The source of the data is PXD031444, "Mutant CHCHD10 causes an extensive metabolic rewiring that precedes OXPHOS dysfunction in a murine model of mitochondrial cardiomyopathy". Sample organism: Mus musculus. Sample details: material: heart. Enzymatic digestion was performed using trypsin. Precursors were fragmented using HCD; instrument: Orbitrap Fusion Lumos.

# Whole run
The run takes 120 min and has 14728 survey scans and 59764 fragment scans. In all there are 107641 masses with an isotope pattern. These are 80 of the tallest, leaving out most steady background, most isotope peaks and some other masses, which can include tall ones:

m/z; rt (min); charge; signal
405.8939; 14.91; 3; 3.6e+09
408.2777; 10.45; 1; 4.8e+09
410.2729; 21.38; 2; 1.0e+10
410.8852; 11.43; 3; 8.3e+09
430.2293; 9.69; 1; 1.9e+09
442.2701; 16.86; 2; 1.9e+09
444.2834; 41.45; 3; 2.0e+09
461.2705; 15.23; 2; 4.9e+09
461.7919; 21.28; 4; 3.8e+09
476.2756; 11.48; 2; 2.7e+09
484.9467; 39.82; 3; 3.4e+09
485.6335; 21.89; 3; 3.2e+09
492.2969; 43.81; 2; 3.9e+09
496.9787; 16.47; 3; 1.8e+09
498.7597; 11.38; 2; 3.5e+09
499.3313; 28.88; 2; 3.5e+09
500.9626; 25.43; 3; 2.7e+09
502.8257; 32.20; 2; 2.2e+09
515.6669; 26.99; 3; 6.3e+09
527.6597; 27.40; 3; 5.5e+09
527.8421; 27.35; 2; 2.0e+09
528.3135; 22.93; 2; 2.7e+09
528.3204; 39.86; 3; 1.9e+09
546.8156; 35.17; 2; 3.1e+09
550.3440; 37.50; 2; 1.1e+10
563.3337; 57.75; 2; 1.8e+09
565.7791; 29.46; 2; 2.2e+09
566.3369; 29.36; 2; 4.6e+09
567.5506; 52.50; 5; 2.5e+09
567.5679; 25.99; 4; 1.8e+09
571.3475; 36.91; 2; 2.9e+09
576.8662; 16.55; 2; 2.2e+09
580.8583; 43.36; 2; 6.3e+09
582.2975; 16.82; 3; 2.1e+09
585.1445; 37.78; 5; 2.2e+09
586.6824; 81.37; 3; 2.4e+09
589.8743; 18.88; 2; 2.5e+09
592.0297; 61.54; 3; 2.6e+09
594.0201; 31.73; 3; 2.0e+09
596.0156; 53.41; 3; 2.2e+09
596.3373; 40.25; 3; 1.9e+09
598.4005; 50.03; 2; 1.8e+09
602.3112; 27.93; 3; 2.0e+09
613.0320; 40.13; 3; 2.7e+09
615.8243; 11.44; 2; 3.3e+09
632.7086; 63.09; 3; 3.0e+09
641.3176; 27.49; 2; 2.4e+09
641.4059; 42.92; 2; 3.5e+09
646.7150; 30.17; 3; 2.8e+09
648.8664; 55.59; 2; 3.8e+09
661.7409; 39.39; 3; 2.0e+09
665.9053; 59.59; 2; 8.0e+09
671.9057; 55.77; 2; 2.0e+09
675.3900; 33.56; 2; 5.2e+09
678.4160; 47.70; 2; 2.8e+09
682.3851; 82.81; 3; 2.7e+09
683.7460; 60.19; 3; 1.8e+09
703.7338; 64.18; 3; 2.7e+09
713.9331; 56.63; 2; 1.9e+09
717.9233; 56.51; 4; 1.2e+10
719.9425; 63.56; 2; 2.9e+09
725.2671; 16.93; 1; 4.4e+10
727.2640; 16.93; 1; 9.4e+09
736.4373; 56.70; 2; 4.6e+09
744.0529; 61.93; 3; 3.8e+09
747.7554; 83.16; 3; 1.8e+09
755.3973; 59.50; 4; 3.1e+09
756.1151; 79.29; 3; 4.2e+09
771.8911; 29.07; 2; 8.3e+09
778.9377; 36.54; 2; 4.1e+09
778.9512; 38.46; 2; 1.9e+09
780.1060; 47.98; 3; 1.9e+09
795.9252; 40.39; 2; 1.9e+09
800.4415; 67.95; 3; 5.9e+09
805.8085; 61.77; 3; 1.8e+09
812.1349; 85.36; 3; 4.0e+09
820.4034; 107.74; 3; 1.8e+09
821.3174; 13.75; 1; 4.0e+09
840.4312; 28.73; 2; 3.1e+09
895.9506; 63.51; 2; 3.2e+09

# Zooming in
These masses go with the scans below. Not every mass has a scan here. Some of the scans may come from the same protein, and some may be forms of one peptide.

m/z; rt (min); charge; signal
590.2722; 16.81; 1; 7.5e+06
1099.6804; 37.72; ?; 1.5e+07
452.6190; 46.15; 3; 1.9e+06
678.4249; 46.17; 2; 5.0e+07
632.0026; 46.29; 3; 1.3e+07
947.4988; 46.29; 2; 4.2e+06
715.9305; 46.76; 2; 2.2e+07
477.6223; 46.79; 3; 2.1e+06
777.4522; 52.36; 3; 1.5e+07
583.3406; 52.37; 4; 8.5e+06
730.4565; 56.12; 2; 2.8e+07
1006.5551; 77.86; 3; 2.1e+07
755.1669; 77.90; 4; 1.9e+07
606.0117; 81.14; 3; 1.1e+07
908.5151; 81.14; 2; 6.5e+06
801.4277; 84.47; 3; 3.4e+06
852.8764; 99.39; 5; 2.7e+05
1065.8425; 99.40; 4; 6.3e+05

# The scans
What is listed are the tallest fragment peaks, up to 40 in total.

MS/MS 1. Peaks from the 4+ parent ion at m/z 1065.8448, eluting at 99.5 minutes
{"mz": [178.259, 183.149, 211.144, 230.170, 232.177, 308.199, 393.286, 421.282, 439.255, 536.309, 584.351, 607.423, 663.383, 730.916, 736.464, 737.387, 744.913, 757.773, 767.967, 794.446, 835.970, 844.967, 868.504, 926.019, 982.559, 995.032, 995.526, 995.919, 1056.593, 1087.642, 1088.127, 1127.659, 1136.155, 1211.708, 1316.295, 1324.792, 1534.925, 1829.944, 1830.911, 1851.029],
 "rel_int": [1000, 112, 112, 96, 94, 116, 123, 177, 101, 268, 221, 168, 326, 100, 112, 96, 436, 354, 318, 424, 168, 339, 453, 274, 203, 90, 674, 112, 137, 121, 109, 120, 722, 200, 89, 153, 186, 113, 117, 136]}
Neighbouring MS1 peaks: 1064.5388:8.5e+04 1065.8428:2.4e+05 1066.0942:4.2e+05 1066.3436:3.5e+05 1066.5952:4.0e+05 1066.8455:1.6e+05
Assigned peaks: 607.423 -> y2, 736.464 -> y3, 1211.708 -> y7, 1324.792 -> y8, 1534.925 -> y10, 767.967 -> y10^2, 868.504 -> y13^2, 1851.029 -> y14, 926.019 -> y14^2, 982.559 -> y15^2, 1136.155 -> y18^2, 757.773 -> y18^3, 584.351 -> b5^2, 663.383 -> b7^2, 744.913 -> b8^2, 794.446 -> b9^2, 844.967 -> b10^2, 995.526 -> b12^2, 835.970 -> b10-H2O^2, 183.149 -> internal-PI-CO, 211.144 -> internal-PI, 308.199 -> internal-PPI, 421.282 -> internal-PPII, 439.255 -> internal-PIID, 536.309 -> internal-PPIID
Putative IDs:
- (tmtpro)-EVSK(tmtpro)DSAYVTWDPPIIDGGSPIINYVVEK(tmtpro)R [confident]
From: Titin (Ttn, A2ASS6)

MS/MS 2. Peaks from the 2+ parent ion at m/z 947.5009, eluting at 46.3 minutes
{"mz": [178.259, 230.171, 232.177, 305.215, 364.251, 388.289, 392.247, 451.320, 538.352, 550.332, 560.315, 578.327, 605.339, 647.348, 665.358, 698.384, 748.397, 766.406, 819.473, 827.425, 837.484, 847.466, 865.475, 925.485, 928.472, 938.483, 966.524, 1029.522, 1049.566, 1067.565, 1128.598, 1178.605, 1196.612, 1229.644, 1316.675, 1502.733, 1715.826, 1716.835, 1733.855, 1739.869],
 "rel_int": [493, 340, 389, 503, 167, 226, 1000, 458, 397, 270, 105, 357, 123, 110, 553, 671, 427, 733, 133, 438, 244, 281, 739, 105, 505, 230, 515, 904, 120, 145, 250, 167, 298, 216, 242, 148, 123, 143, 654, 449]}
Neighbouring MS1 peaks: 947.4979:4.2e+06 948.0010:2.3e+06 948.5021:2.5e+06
Assigned peaks: 451.320 -> y1, 538.352 -> y2, 698.384 -> y3, 827.425 -> y4, 928.472 -> y5, 1029.522 -> y6, 1128.598 -> y7, 1229.644 -> y8, 1316.675 -> y9, 392.247 -> b1, 578.327 -> b2, 665.358 -> b3, 766.406 -> b4, 865.475 -> b5, 966.524 -> b6, 1067.565 -> b7, 1196.612 -> b8, 560.315 -> b2-H2O, 647.348 -> b3-H2O, 748.397 -> b4-H2O, 847.466 -> b5-H2O, 1049.566 -> b7-H2O, 1178.605 -> b8-H2O, 364.251 -> a1, 550.332 -> a2, 837.484 -> a5, 305.215 -> intact tag
Putative IDs:
- (tmtpro)-SWSTVTTEC(cam)SK(tmtpro) [confident]
From: Titin (Ttn, A2ASS6)

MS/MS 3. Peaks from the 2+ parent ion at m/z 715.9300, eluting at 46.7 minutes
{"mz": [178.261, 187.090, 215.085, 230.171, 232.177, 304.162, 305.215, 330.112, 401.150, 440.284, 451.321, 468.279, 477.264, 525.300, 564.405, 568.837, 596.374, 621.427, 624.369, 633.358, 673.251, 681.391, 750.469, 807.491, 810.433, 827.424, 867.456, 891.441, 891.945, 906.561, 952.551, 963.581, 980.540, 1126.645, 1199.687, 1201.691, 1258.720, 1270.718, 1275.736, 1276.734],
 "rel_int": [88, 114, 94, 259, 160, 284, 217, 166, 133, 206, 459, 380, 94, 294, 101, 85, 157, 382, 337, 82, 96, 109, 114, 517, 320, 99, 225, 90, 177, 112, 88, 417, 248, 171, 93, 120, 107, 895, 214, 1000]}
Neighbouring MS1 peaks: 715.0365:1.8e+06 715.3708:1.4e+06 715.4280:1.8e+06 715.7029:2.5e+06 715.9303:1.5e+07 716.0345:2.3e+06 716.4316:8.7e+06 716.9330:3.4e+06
Assigned peaks: 451.321 -> y1, 564.405 -> y2, 621.427 -> y3, 750.469 -> y4, 807.491 -> y5, 906.561 -> y6, 963.581 -> y7, 468.279 -> b1, 525.300 -> b2, 624.369 -> b3, 681.391 -> b4, 810.433 -> b5, 867.456 -> b6, 980.540 -> b7, 440.284 -> a1, 596.374 -> a3, 305.215 -> intact tag
Putative IDs:
- (tmtpro)-YGVGEGLK(tmtpro) [confident]
From: Titin (Ttn, A2ASS6)

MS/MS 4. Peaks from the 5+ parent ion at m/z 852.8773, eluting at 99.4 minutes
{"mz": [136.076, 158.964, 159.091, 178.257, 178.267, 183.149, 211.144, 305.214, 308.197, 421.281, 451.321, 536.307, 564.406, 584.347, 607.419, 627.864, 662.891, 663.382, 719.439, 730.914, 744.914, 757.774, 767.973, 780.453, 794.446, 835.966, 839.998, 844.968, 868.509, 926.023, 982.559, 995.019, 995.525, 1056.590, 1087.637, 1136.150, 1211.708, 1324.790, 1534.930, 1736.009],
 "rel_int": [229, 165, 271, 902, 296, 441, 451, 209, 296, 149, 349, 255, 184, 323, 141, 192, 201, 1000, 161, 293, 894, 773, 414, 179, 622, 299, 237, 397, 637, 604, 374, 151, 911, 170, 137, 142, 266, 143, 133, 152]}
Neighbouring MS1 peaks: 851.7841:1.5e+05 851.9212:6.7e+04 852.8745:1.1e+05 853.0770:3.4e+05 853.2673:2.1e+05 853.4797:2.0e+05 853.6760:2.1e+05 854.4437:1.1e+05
The same neutral mass as scan 1, at another charge and at about the same time. Recurring here: scan 1's y8, y10, y10^2, y13^2, y14^2, y15^2, y18^2 and y18^3.
Assigned peaks: 607.419 -> y2, 1211.708 -> y7, 1324.790 -> y8, 662.891 -> y8^2, 719.439 -> y9^2, 1534.930 -> y10, 767.973 -> y10^2, 839.998 -> y12^2, 1736.009 -> y13, 868.509 -> y13^2, 926.023 -> y14^2, 982.559 -> y15^2, 1087.637 -> y17^2, 1136.150 -> y18^2, 757.774 -> y18^3, 584.347 -> b5^2, 627.864 -> b6^2, 663.382 -> b7^2, 744.914 -> b8^2, 794.446 -> b9^2, 844.968 -> b10^2, 995.525 -> b12^2, 835.966 -> b10-H2O^2, 183.149 -> internal-PI-CO, 211.144 -> internal-PI, 308.197 -> internal-PPI, 421.281 -> internal-PPII, 536.307 -> internal-PPIID, 136.076 -> Y immonium, 159.091 -> W immonium, 305.214 -> intact tag
Putative IDs:
- (tmtpro)-EVSK(tmtpro)DSAYVTWDPPIIDGGSPIINYVVEK(tmtpro)R [confident]
From: Titin (Ttn, A2ASS6)

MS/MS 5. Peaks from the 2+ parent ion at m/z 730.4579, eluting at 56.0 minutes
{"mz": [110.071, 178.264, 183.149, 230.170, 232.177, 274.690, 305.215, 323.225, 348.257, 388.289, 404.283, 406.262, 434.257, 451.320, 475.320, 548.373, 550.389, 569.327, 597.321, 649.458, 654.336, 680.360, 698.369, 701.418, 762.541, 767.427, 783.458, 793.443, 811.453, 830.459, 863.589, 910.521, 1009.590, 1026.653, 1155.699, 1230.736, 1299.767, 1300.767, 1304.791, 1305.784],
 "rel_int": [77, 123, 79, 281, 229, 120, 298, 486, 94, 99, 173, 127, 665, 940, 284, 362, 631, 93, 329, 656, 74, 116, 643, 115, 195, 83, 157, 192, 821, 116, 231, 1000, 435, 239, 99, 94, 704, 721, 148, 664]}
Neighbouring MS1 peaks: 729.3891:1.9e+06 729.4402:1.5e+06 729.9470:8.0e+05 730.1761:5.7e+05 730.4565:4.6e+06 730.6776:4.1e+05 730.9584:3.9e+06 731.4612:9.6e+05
Assigned peaks: 451.320 -> y1, 550.389 -> y2, 649.458 -> y3, 762.541 -> y4, 863.589 -> y5, 1026.653 -> y6, 434.257 -> b1, 597.321 -> b2, 698.369 -> b3, 811.453 -> b4, 910.521 -> b5, 1009.590 -> b6, 680.360 -> b3-H2O, 793.443 -> b4-H2O, 406.262 -> a1, 569.327 -> a2, 783.458 -> a4, 305.215 -> intact tag
Putative IDs:
- (tmtpro)-EYTIVVK(tmtpro) [possible]
- (tmtpro)-EYTLVVK(tmtpro) [possible]
The sequence fits with Ile and with Leu.
From: Titin (Ttn, A2ASS6) (or a close relative)

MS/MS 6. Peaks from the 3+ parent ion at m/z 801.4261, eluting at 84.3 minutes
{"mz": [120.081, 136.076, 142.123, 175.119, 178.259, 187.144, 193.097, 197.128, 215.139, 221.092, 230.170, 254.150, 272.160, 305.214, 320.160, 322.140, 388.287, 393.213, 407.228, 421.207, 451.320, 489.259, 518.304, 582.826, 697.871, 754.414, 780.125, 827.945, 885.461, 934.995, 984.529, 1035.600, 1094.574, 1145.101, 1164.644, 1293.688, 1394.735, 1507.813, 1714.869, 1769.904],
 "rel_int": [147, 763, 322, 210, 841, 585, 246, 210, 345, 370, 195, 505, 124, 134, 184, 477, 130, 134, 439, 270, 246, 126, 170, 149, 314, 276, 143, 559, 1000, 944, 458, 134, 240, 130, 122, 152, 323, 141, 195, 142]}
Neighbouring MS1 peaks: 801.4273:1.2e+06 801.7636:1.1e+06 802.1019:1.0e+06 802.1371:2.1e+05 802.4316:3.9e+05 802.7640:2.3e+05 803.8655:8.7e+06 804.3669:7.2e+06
Assigned peaks: 175.119 -> y1, 489.259 -> y3, 1035.600 -> y5, 518.304 -> y5^2, 1164.644 -> y6, 582.826 -> y6^2, 1293.688 -> y7, 1394.735 -> y8, 697.871 -> y8^2, 1507.813 -> y9, 754.414 -> y9^2, 827.945 -> y10^2, 1769.904 -> y11, 885.461 -> y11^2, 934.995 -> y12^2, 984.529 -> y13^2, 1094.574 -> y15^2, 1145.101 -> y16^2, 215.139 -> b2, 272.160 -> b3, 197.128 -> b2-H2O, 254.150 -> b3-H2O, 187.144 -> a2, 193.097 -> internal-GY-CO, 221.092 -> internal-GY, 320.160 -> internal-GYV, 322.140 -> internal-TGY, 421.207 -> internal-TGYV, 120.081 -> F immonium, 136.076 -> Y immonium, 305.214 -> intact tag
Putative IDs:
- ITGYVVDFLTEENK(tmtpro)WQR [confident]
From: Titin (Ttn, A2ASS6)

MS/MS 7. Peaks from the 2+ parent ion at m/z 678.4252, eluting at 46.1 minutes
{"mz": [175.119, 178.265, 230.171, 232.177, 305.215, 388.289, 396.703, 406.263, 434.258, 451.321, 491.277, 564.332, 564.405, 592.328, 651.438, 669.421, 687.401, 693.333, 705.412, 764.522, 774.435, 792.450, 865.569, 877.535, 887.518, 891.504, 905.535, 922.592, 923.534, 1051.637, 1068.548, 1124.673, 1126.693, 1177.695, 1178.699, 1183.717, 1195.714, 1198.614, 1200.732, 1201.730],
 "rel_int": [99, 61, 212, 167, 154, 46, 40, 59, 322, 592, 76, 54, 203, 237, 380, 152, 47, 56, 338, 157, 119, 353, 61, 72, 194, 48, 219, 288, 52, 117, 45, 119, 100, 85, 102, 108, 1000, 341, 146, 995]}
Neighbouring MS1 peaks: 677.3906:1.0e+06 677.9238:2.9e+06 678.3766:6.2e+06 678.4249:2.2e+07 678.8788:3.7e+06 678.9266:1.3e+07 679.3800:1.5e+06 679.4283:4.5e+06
Assigned peaks: 451.321 -> y1, 564.405 -> y2, 651.438 -> y3, 764.522 -> y4, 865.569 -> y5, 922.592 -> y6, 434.258 -> b1, 491.277 -> b2, 592.328 -> b3, 705.412 -> b4, 792.450 -> b5, 905.535 -> b6, 687.401 -> b4-H2O, 774.435 -> b5-H2O, 887.518 -> b6-H2O, 406.263 -> a1, 564.332 -> a3, 877.535 -> a6, 669.421 -> precursor-H2O^2, 305.215 -> intact tag
Putative IDs:
- (tmtpro)-EGTLSIK(tmtpro) [confident]
From: Titin (Ttn, A2ASS6)

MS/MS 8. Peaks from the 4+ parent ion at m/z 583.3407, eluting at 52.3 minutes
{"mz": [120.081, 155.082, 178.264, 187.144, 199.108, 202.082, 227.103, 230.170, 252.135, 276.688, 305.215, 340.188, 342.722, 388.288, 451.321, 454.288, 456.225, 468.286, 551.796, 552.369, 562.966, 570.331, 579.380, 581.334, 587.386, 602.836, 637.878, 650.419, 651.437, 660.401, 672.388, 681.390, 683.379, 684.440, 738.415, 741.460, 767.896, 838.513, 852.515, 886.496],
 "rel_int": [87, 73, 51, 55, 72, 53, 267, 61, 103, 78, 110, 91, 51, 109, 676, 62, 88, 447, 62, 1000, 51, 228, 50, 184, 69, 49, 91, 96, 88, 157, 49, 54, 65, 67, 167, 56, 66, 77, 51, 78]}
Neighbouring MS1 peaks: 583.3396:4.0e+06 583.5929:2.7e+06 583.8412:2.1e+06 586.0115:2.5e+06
Assigned peaks: 451.321 -> y1, 552.369 -> y2, 276.688 -> y2^2, 651.437 -> y3, 852.515 -> y5, 456.225 -> b5, 570.331 -> b9^2, 683.379 -> b11^2, 155.082 -> internal-GP, 199.108 -> internal-PE-CO, 202.082 -> internal-SN, 227.103 -> internal-PE, 252.135 -> internal-GPP, 340.188 -> internal-PEI, 587.386 -> internal-PGK(tmtpro), 684.440 -> internal-PPGK(tmtpro), 838.513 -> internal-PGPPGK(tmtpro), 120.081 -> F immonium, 305.215 -> intact tag
Putative IDs:
- FGPPGPPGK(tmtpro)PEISNVTK(tmtpro) [probable]
From: Titin (Ttn, A2ASS6)

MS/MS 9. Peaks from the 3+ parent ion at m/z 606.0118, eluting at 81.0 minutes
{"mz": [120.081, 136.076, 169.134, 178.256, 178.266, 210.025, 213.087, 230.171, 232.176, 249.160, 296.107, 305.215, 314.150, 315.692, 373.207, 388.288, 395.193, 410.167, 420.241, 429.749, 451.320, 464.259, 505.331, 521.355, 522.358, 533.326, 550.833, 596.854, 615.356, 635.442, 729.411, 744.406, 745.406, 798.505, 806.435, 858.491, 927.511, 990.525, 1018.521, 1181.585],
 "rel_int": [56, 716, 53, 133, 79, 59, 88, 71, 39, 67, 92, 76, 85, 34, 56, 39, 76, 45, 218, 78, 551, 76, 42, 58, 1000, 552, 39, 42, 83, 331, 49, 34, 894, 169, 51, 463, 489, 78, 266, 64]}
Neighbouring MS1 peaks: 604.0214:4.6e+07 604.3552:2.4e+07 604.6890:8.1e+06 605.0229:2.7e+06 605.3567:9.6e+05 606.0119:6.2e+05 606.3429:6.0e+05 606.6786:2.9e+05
Assigned peaks: 451.320 -> y1, 522.358 -> y2, 635.442 -> y3, 798.505 -> y4, 420.241 -> b1, 533.326 -> b2, 745.406 -> b4, 858.491 -> b5, 1018.521 -> b6, 1181.585 -> b7, 505.331 -> a2, 990.525 -> a6, 213.087 -> internal-PD, 136.076 -> Y immonium, 305.215 -> intact tag
Putative IDs:
- (tmtpro)-DLPDLC(cam)YLAK(tmtpro) [confident]
From: Titin (Ttn, A2ASS6)

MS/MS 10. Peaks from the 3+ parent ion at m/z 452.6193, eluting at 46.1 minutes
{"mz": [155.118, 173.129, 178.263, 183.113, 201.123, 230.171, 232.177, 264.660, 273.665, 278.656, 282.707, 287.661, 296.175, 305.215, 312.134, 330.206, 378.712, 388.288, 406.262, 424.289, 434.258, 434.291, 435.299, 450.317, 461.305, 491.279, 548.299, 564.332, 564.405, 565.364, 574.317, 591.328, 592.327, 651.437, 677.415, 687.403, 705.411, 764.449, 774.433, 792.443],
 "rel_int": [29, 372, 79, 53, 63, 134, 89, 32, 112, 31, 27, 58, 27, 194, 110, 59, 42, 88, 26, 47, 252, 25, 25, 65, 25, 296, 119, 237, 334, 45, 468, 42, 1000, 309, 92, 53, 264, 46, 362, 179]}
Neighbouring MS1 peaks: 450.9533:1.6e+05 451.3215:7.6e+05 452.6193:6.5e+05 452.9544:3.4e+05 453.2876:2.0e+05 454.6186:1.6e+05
The same neutral mass as scan 7, in a different charge state and at about the same time. Recurring here: that scan's b1, b2, b3, b4, b5, y2 and y3.
Assigned peaks: 564.405 -> y2, 282.707 -> y2^2, 651.437 -> y3, 434.258 -> b1, 491.279 -> b2, 592.327 -> b3, 705.411 -> b4, 792.443 -> b5, 434.291 -> y1-NH3, 574.317 -> b3-H2O, 687.403 -> b4-H2O, 774.433 -> b5-H2O, 406.262 -> a1, 564.332 -> a3, 677.415 -> a4, 764.449 -> a5, 173.129 -> internal-LS-CO, 183.113 -> internal-LS-H2O, 201.123 -> internal-LS, 305.215 -> intact tag
Putative IDs:
- (tmtpro)-EGTLSIK(tmtpro) [confident]
From: Titin (Ttn, A2ASS6)

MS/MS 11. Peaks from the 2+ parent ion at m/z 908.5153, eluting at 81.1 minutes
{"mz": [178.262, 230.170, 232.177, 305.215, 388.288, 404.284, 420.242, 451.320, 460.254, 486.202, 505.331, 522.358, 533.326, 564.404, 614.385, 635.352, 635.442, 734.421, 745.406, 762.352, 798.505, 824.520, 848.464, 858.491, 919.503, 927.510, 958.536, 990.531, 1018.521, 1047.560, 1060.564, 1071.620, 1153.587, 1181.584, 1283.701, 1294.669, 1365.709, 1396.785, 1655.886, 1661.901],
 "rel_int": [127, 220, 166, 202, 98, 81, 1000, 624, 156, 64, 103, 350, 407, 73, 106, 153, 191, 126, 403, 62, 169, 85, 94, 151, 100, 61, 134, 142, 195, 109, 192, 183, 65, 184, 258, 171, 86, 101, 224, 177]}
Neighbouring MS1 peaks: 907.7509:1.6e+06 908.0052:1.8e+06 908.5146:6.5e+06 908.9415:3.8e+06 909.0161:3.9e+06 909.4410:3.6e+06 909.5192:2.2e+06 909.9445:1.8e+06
The same neutral mass as scan 9, at another charge and at about the same time. The peaks in common include scan 9's b4, b5, b6, b7, y1, y2, y3 and y4.
Assigned peaks: 451.320 -> y1, 522.358 -> y2, 635.442 -> y3, 798.505 -> y4, 958.536 -> y5, 1071.620 -> y6, 1283.701 -> y8, 1396.785 -> y9, 420.242 -> b1, 533.326 -> b2, 745.406 -> b4, 858.491 -> b5, 1018.521 -> b6, 1181.584 -> b7, 1294.669 -> b8, 1365.709 -> b9, 505.331 -> a2, 1153.587 -> a7, 486.202 -> internal-PDLC(cam), 762.352 -> internal-PDLC(cam)YL, 305.215 -> intact tag
Putative IDs:
- (tmtpro)-DLPDLC(cam)YLAK(tmtpro) [confident]
From: Titin (Ttn, A2ASS6)
Likely co-fragmented peptide: (tmtpro)-VC(cam)AVNAAGVGPFSEPSDFYK(tmtpro) (3+), giving 614.385 -> y2, 635.352 -> b3, 734.421 -> b4, 848.464 -> b5, 919.503 -> b6, 990.531 -> b7, 1047.560 -> b8, 1060.564 -> y6

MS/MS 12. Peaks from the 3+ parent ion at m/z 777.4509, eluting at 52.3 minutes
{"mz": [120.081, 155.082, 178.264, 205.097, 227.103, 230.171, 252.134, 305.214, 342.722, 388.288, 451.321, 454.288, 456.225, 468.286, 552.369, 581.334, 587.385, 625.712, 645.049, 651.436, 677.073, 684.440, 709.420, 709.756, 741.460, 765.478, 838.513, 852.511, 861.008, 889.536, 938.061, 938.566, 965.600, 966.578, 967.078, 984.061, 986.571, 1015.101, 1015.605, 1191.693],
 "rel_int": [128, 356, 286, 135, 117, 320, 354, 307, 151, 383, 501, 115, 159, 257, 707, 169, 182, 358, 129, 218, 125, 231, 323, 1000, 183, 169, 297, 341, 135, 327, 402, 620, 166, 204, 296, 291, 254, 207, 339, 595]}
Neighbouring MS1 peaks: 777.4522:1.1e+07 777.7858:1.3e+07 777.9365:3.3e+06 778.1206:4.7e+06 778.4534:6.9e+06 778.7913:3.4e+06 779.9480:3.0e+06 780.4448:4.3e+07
The same neutral mass as scan 8, in a different charge state and at about the same time. Recurring here: scan 8's b5, y1, y2, y3 and y5.
Assigned peaks: 451.321 -> y1, 552.369 -> y2, 651.436 -> y3, 765.478 -> y4, 852.511 -> y5, 965.600 -> y6, 1191.693 -> y8, 889.536 -> y11^2, 938.061 -> y12^2, 966.578 -> y13^2, 1015.101 -> y14^2, 677.073 -> y14^3, 709.420 -> y15^3, 205.097 -> b2, 456.225 -> b5, 252.134 -> internal-GPP, 587.385 -> internal-PGK(tmtpro), 684.440 -> internal-PPGK(tmtpro), 838.513 -> internal-PGPPGK(tmtpro), 120.081 -> F immonium, 305.214 -> intact tag, 938.566 -> y12^2+i, 967.078 -> y13^2+i, 1015.605 -> y14^2+i
Putative IDs:
- FGPPGPPGK(tmtpro)PEISNVTK(tmtpro) [confident]
From: Titin (Ttn, A2ASS6)

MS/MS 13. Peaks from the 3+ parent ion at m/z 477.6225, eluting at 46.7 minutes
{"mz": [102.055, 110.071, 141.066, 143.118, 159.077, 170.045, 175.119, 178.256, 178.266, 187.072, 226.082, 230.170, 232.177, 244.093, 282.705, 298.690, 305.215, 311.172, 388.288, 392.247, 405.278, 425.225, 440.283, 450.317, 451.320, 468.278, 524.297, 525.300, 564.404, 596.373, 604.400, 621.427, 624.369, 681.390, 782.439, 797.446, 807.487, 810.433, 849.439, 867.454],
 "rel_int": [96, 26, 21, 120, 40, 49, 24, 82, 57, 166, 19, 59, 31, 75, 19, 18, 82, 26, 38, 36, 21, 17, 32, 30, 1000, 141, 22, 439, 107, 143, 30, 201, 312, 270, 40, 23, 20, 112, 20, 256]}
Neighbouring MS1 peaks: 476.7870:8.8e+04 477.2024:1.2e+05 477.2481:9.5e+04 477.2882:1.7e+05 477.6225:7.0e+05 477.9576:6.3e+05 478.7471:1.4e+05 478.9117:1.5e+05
Same neutral mass as scan 3, at another charge and at about the same time. The peaks in common include scan 3's b3, b4, b5, b6, y1, y2, y3 and y5.
Assigned peaks: 451.320 -> y1, 564.404 -> y2, 282.705 -> y2^2, 621.427 -> y3, 807.487 -> y5, 468.278 -> b1, 525.300 -> b2, 624.369 -> b3, 681.390 -> b4, 810.433 -> b5, 867.454 -> b6, 604.400 -> y3-NH3, 849.439 -> b6-H2O, 440.283 -> a1, 596.373 -> a3, 782.439 -> a5, 159.077 -> internal-GE-CO, 187.072 -> internal-GE, 226.082 -> internal-GEG-H2O, 244.093 -> internal-GEG, 102.055 -> E immonium, 305.215 -> intact tag
Putative IDs:
- (tmtpro)-YGVGEGLK(tmtpro) [confident]
From: Titin (Ttn, A2ASS6)

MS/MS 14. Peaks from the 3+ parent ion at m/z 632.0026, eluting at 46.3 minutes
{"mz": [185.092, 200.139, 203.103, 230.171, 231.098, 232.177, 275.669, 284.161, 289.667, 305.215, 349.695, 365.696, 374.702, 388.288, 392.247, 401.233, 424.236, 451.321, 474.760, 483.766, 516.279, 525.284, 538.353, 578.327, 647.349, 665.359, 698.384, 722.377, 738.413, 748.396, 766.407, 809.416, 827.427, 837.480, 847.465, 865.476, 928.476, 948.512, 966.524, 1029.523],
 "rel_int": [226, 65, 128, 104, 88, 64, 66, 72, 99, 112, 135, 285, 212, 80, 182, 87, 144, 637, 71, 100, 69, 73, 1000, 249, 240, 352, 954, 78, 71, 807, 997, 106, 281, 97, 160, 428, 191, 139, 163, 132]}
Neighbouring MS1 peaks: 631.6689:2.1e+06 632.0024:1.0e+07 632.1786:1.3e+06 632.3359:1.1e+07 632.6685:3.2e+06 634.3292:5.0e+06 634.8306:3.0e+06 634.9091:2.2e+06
Same neutral mass as scan 2, at another charge and at about the same time. Recurring here: scan 2's b5, b6, y1, y2, y3, y4, y5 and y6.
Assigned peaks: 451.321 -> y1, 538.353 -> y2, 698.384 -> y3, 349.695 -> y3^2, 827.427 -> y4, 928.476 -> y5, 1029.523 -> y6, 392.247 -> b1, 578.327 -> b2, 665.359 -> b3, 766.407 -> b4, 865.476 -> b5, 966.524 -> b6, 809.416 -> y4-H2O, 647.349 -> b3-H2O, 748.396 -> b4-H2O, 847.465 -> b5-H2O, 948.512 -> b6-H2O, 738.413 -> a4, 837.480 -> a5, 185.092 -> internal-TT-H2O, 203.103 -> internal-TT, 231.098 -> internal-TE, 305.215 -> intact tag
Putative IDs:
- (tmtpro)-SWSTVTTEC(cam)SK(tmtpro) [confident]
From: Titin (Ttn, A2ASS6)

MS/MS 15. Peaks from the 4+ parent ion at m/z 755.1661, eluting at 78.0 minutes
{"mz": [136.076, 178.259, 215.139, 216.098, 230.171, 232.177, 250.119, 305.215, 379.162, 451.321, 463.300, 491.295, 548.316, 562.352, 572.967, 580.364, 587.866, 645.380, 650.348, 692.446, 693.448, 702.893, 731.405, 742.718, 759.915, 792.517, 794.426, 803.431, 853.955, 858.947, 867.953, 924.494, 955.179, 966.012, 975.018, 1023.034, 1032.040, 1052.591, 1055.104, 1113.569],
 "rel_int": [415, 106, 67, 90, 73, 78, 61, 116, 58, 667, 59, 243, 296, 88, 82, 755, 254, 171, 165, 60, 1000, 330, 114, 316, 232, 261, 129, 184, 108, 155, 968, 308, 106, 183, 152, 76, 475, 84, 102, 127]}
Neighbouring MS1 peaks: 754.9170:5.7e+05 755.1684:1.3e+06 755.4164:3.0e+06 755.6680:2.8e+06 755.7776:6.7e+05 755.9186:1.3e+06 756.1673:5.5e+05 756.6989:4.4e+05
Assigned peaks: 451.321 -> y1, 580.364 -> y2, 693.448 -> y3, 792.517 -> y4, 491.295 -> b1, 548.316 -> b2, 587.866 -> b5^2, 702.893 -> b7^2, 731.405 -> b8^2, 759.915 -> b9^2, 803.431 -> b10^2, 867.953 -> b11^2, 924.494 -> b12^2, 975.018 -> b13^2, 1032.040 -> b14^2, 1113.569 -> b15^2, 562.352 -> y2-H2O, 1052.591 -> y6-NH3, 794.426 -> b10-H2O^2, 858.947 -> b11-H2O^2, 966.012 -> b13-H2O^2, 1023.034 -> b14-H2O^2, 463.300 -> a1, 215.139 -> internal-IT, 216.098 -> internal-TN, 379.162 -> internal-TNY, 136.076 -> Y immonium, 305.215 -> intact tag
Putative IDs:
- (tmtpro)-WGPPK(tmtpro)DDGGSEITNYVLEK(tmtpro) [confident]
From: Titin (Ttn, A2ASS6)

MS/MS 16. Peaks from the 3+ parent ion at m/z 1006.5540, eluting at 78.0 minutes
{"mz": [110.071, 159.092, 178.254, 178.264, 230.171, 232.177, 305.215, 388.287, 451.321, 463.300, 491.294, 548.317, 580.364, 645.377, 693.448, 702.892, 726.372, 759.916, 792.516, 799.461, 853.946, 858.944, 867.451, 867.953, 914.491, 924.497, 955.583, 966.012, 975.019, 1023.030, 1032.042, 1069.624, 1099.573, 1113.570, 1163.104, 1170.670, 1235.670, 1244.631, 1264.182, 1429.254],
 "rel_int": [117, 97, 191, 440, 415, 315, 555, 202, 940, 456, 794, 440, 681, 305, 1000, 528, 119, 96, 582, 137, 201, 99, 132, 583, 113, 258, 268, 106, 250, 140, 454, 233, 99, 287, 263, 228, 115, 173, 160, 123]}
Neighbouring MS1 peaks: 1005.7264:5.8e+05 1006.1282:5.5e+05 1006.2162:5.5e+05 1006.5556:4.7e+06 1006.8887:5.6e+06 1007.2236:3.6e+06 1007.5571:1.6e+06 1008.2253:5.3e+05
Same neutral mass as scan 15, in a different charge state and at about the same time. Recurring here: that scan's b12^2, b13^2, b14^2, b15^2, y1, y2, y3 and y4.
Assigned peaks: 451.321 -> y1, 580.364 -> y2, 693.448 -> y3, 792.516 -> y4, 955.583 -> y5, 1069.624 -> y6, 1170.670 -> y7, 1235.670 -> y17^2, 1264.182 -> y18^2, 491.294 -> b1, 548.317 -> b2, 702.892 -> b7^2, 759.916 -> b9^2, 867.953 -> b11^2, 924.497 -> b12^2, 975.019 -> b13^2, 1032.042 -> b14^2, 1113.570 -> b15^2, 1163.104 -> b16^2, 858.944 -> b11-H2O^2, 966.012 -> b13-H2O^2, 1023.030 -> b14-H2O^2, 463.300 -> a1, 914.491 -> internal-PPK(tmtpro)DDG, 159.092 -> W immonium, 305.215 -> intact tag
Putative IDs:
- (tmtpro)-WGPPK(tmtpro)DDGGSEITNYVLEK(tmtpro) [confident]
From: Titin (Ttn, A2ASS6)

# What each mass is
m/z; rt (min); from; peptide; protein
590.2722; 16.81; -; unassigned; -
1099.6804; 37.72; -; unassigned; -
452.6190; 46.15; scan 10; (tmtpro)-EGTLSIK(tmtpro); Ttn
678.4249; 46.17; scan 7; (tmtpro)-EGTLSIK(tmtpro); Ttn
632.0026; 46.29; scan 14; (tmtpro)-SWSTVTTEC(cam)SK(tmtpro); Ttn
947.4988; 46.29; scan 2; (tmtpro)-SWSTVTTEC(cam)SK(tmtpro); Ttn
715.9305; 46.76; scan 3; (tmtpro)-YGVGEGLK(tmtpro); Ttn
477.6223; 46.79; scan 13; (tmtpro)-YGVGEGLK(tmtpro); Ttn
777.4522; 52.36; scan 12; FGPPGPPGK(tmtpro)PEISNVTK(tmtpro); Ttn
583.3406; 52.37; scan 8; FGPPGPPGK(tmtpro)PEISNVTK(tmtpro); Ttn
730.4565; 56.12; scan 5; (tmtpro)-EYTIVVK(tmtpro) (I or L uncertain); Ttn (or a close relative)
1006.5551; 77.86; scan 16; (tmtpro)-WGPPK(tmtpro)DDGGSEITNYVLEK(tmtpro); Ttn
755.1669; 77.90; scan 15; (tmtpro)-WGPPK(tmtpro)DDGGSEITNYVLEK(tmtpro); Ttn
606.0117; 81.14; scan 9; (tmtpro)-DLPDLC(cam)YLAK(tmtpro); Ttn
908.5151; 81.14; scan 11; (tmtpro)-DLPDLC(cam)YLAK(tmtpro); Ttn
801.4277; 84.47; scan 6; ITGYVVDFLTEENK(tmtpro)WQR; Ttn
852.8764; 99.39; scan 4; (tmtpro)-EVSK(tmtpro)DSAYVTWDPPIIDGGSPIINYVVEK(tmtpro)R; Ttn
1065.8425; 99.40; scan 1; (tmtpro)-EVSK(tmtpro)DSAYVTWDPPIIDGGSPIINYVVEK(tmtpro)R; Ttn

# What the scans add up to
- Scans 1, 2, 3, 4, 5, 6, 7, 8, 9, 10, 11, 12, 13, 14, 15 and 16: 9 peptides of Titin (Ttn, A2ASS6). These scans cover residues 21565-21571, 21586-21615, 21621-21631, 21704-21720, 21775-21784, 21854-21860, 21886-21904, 21945-21952 and 22358-22374 of its 35213 residues. 1 of the peptides could also come from a close relative.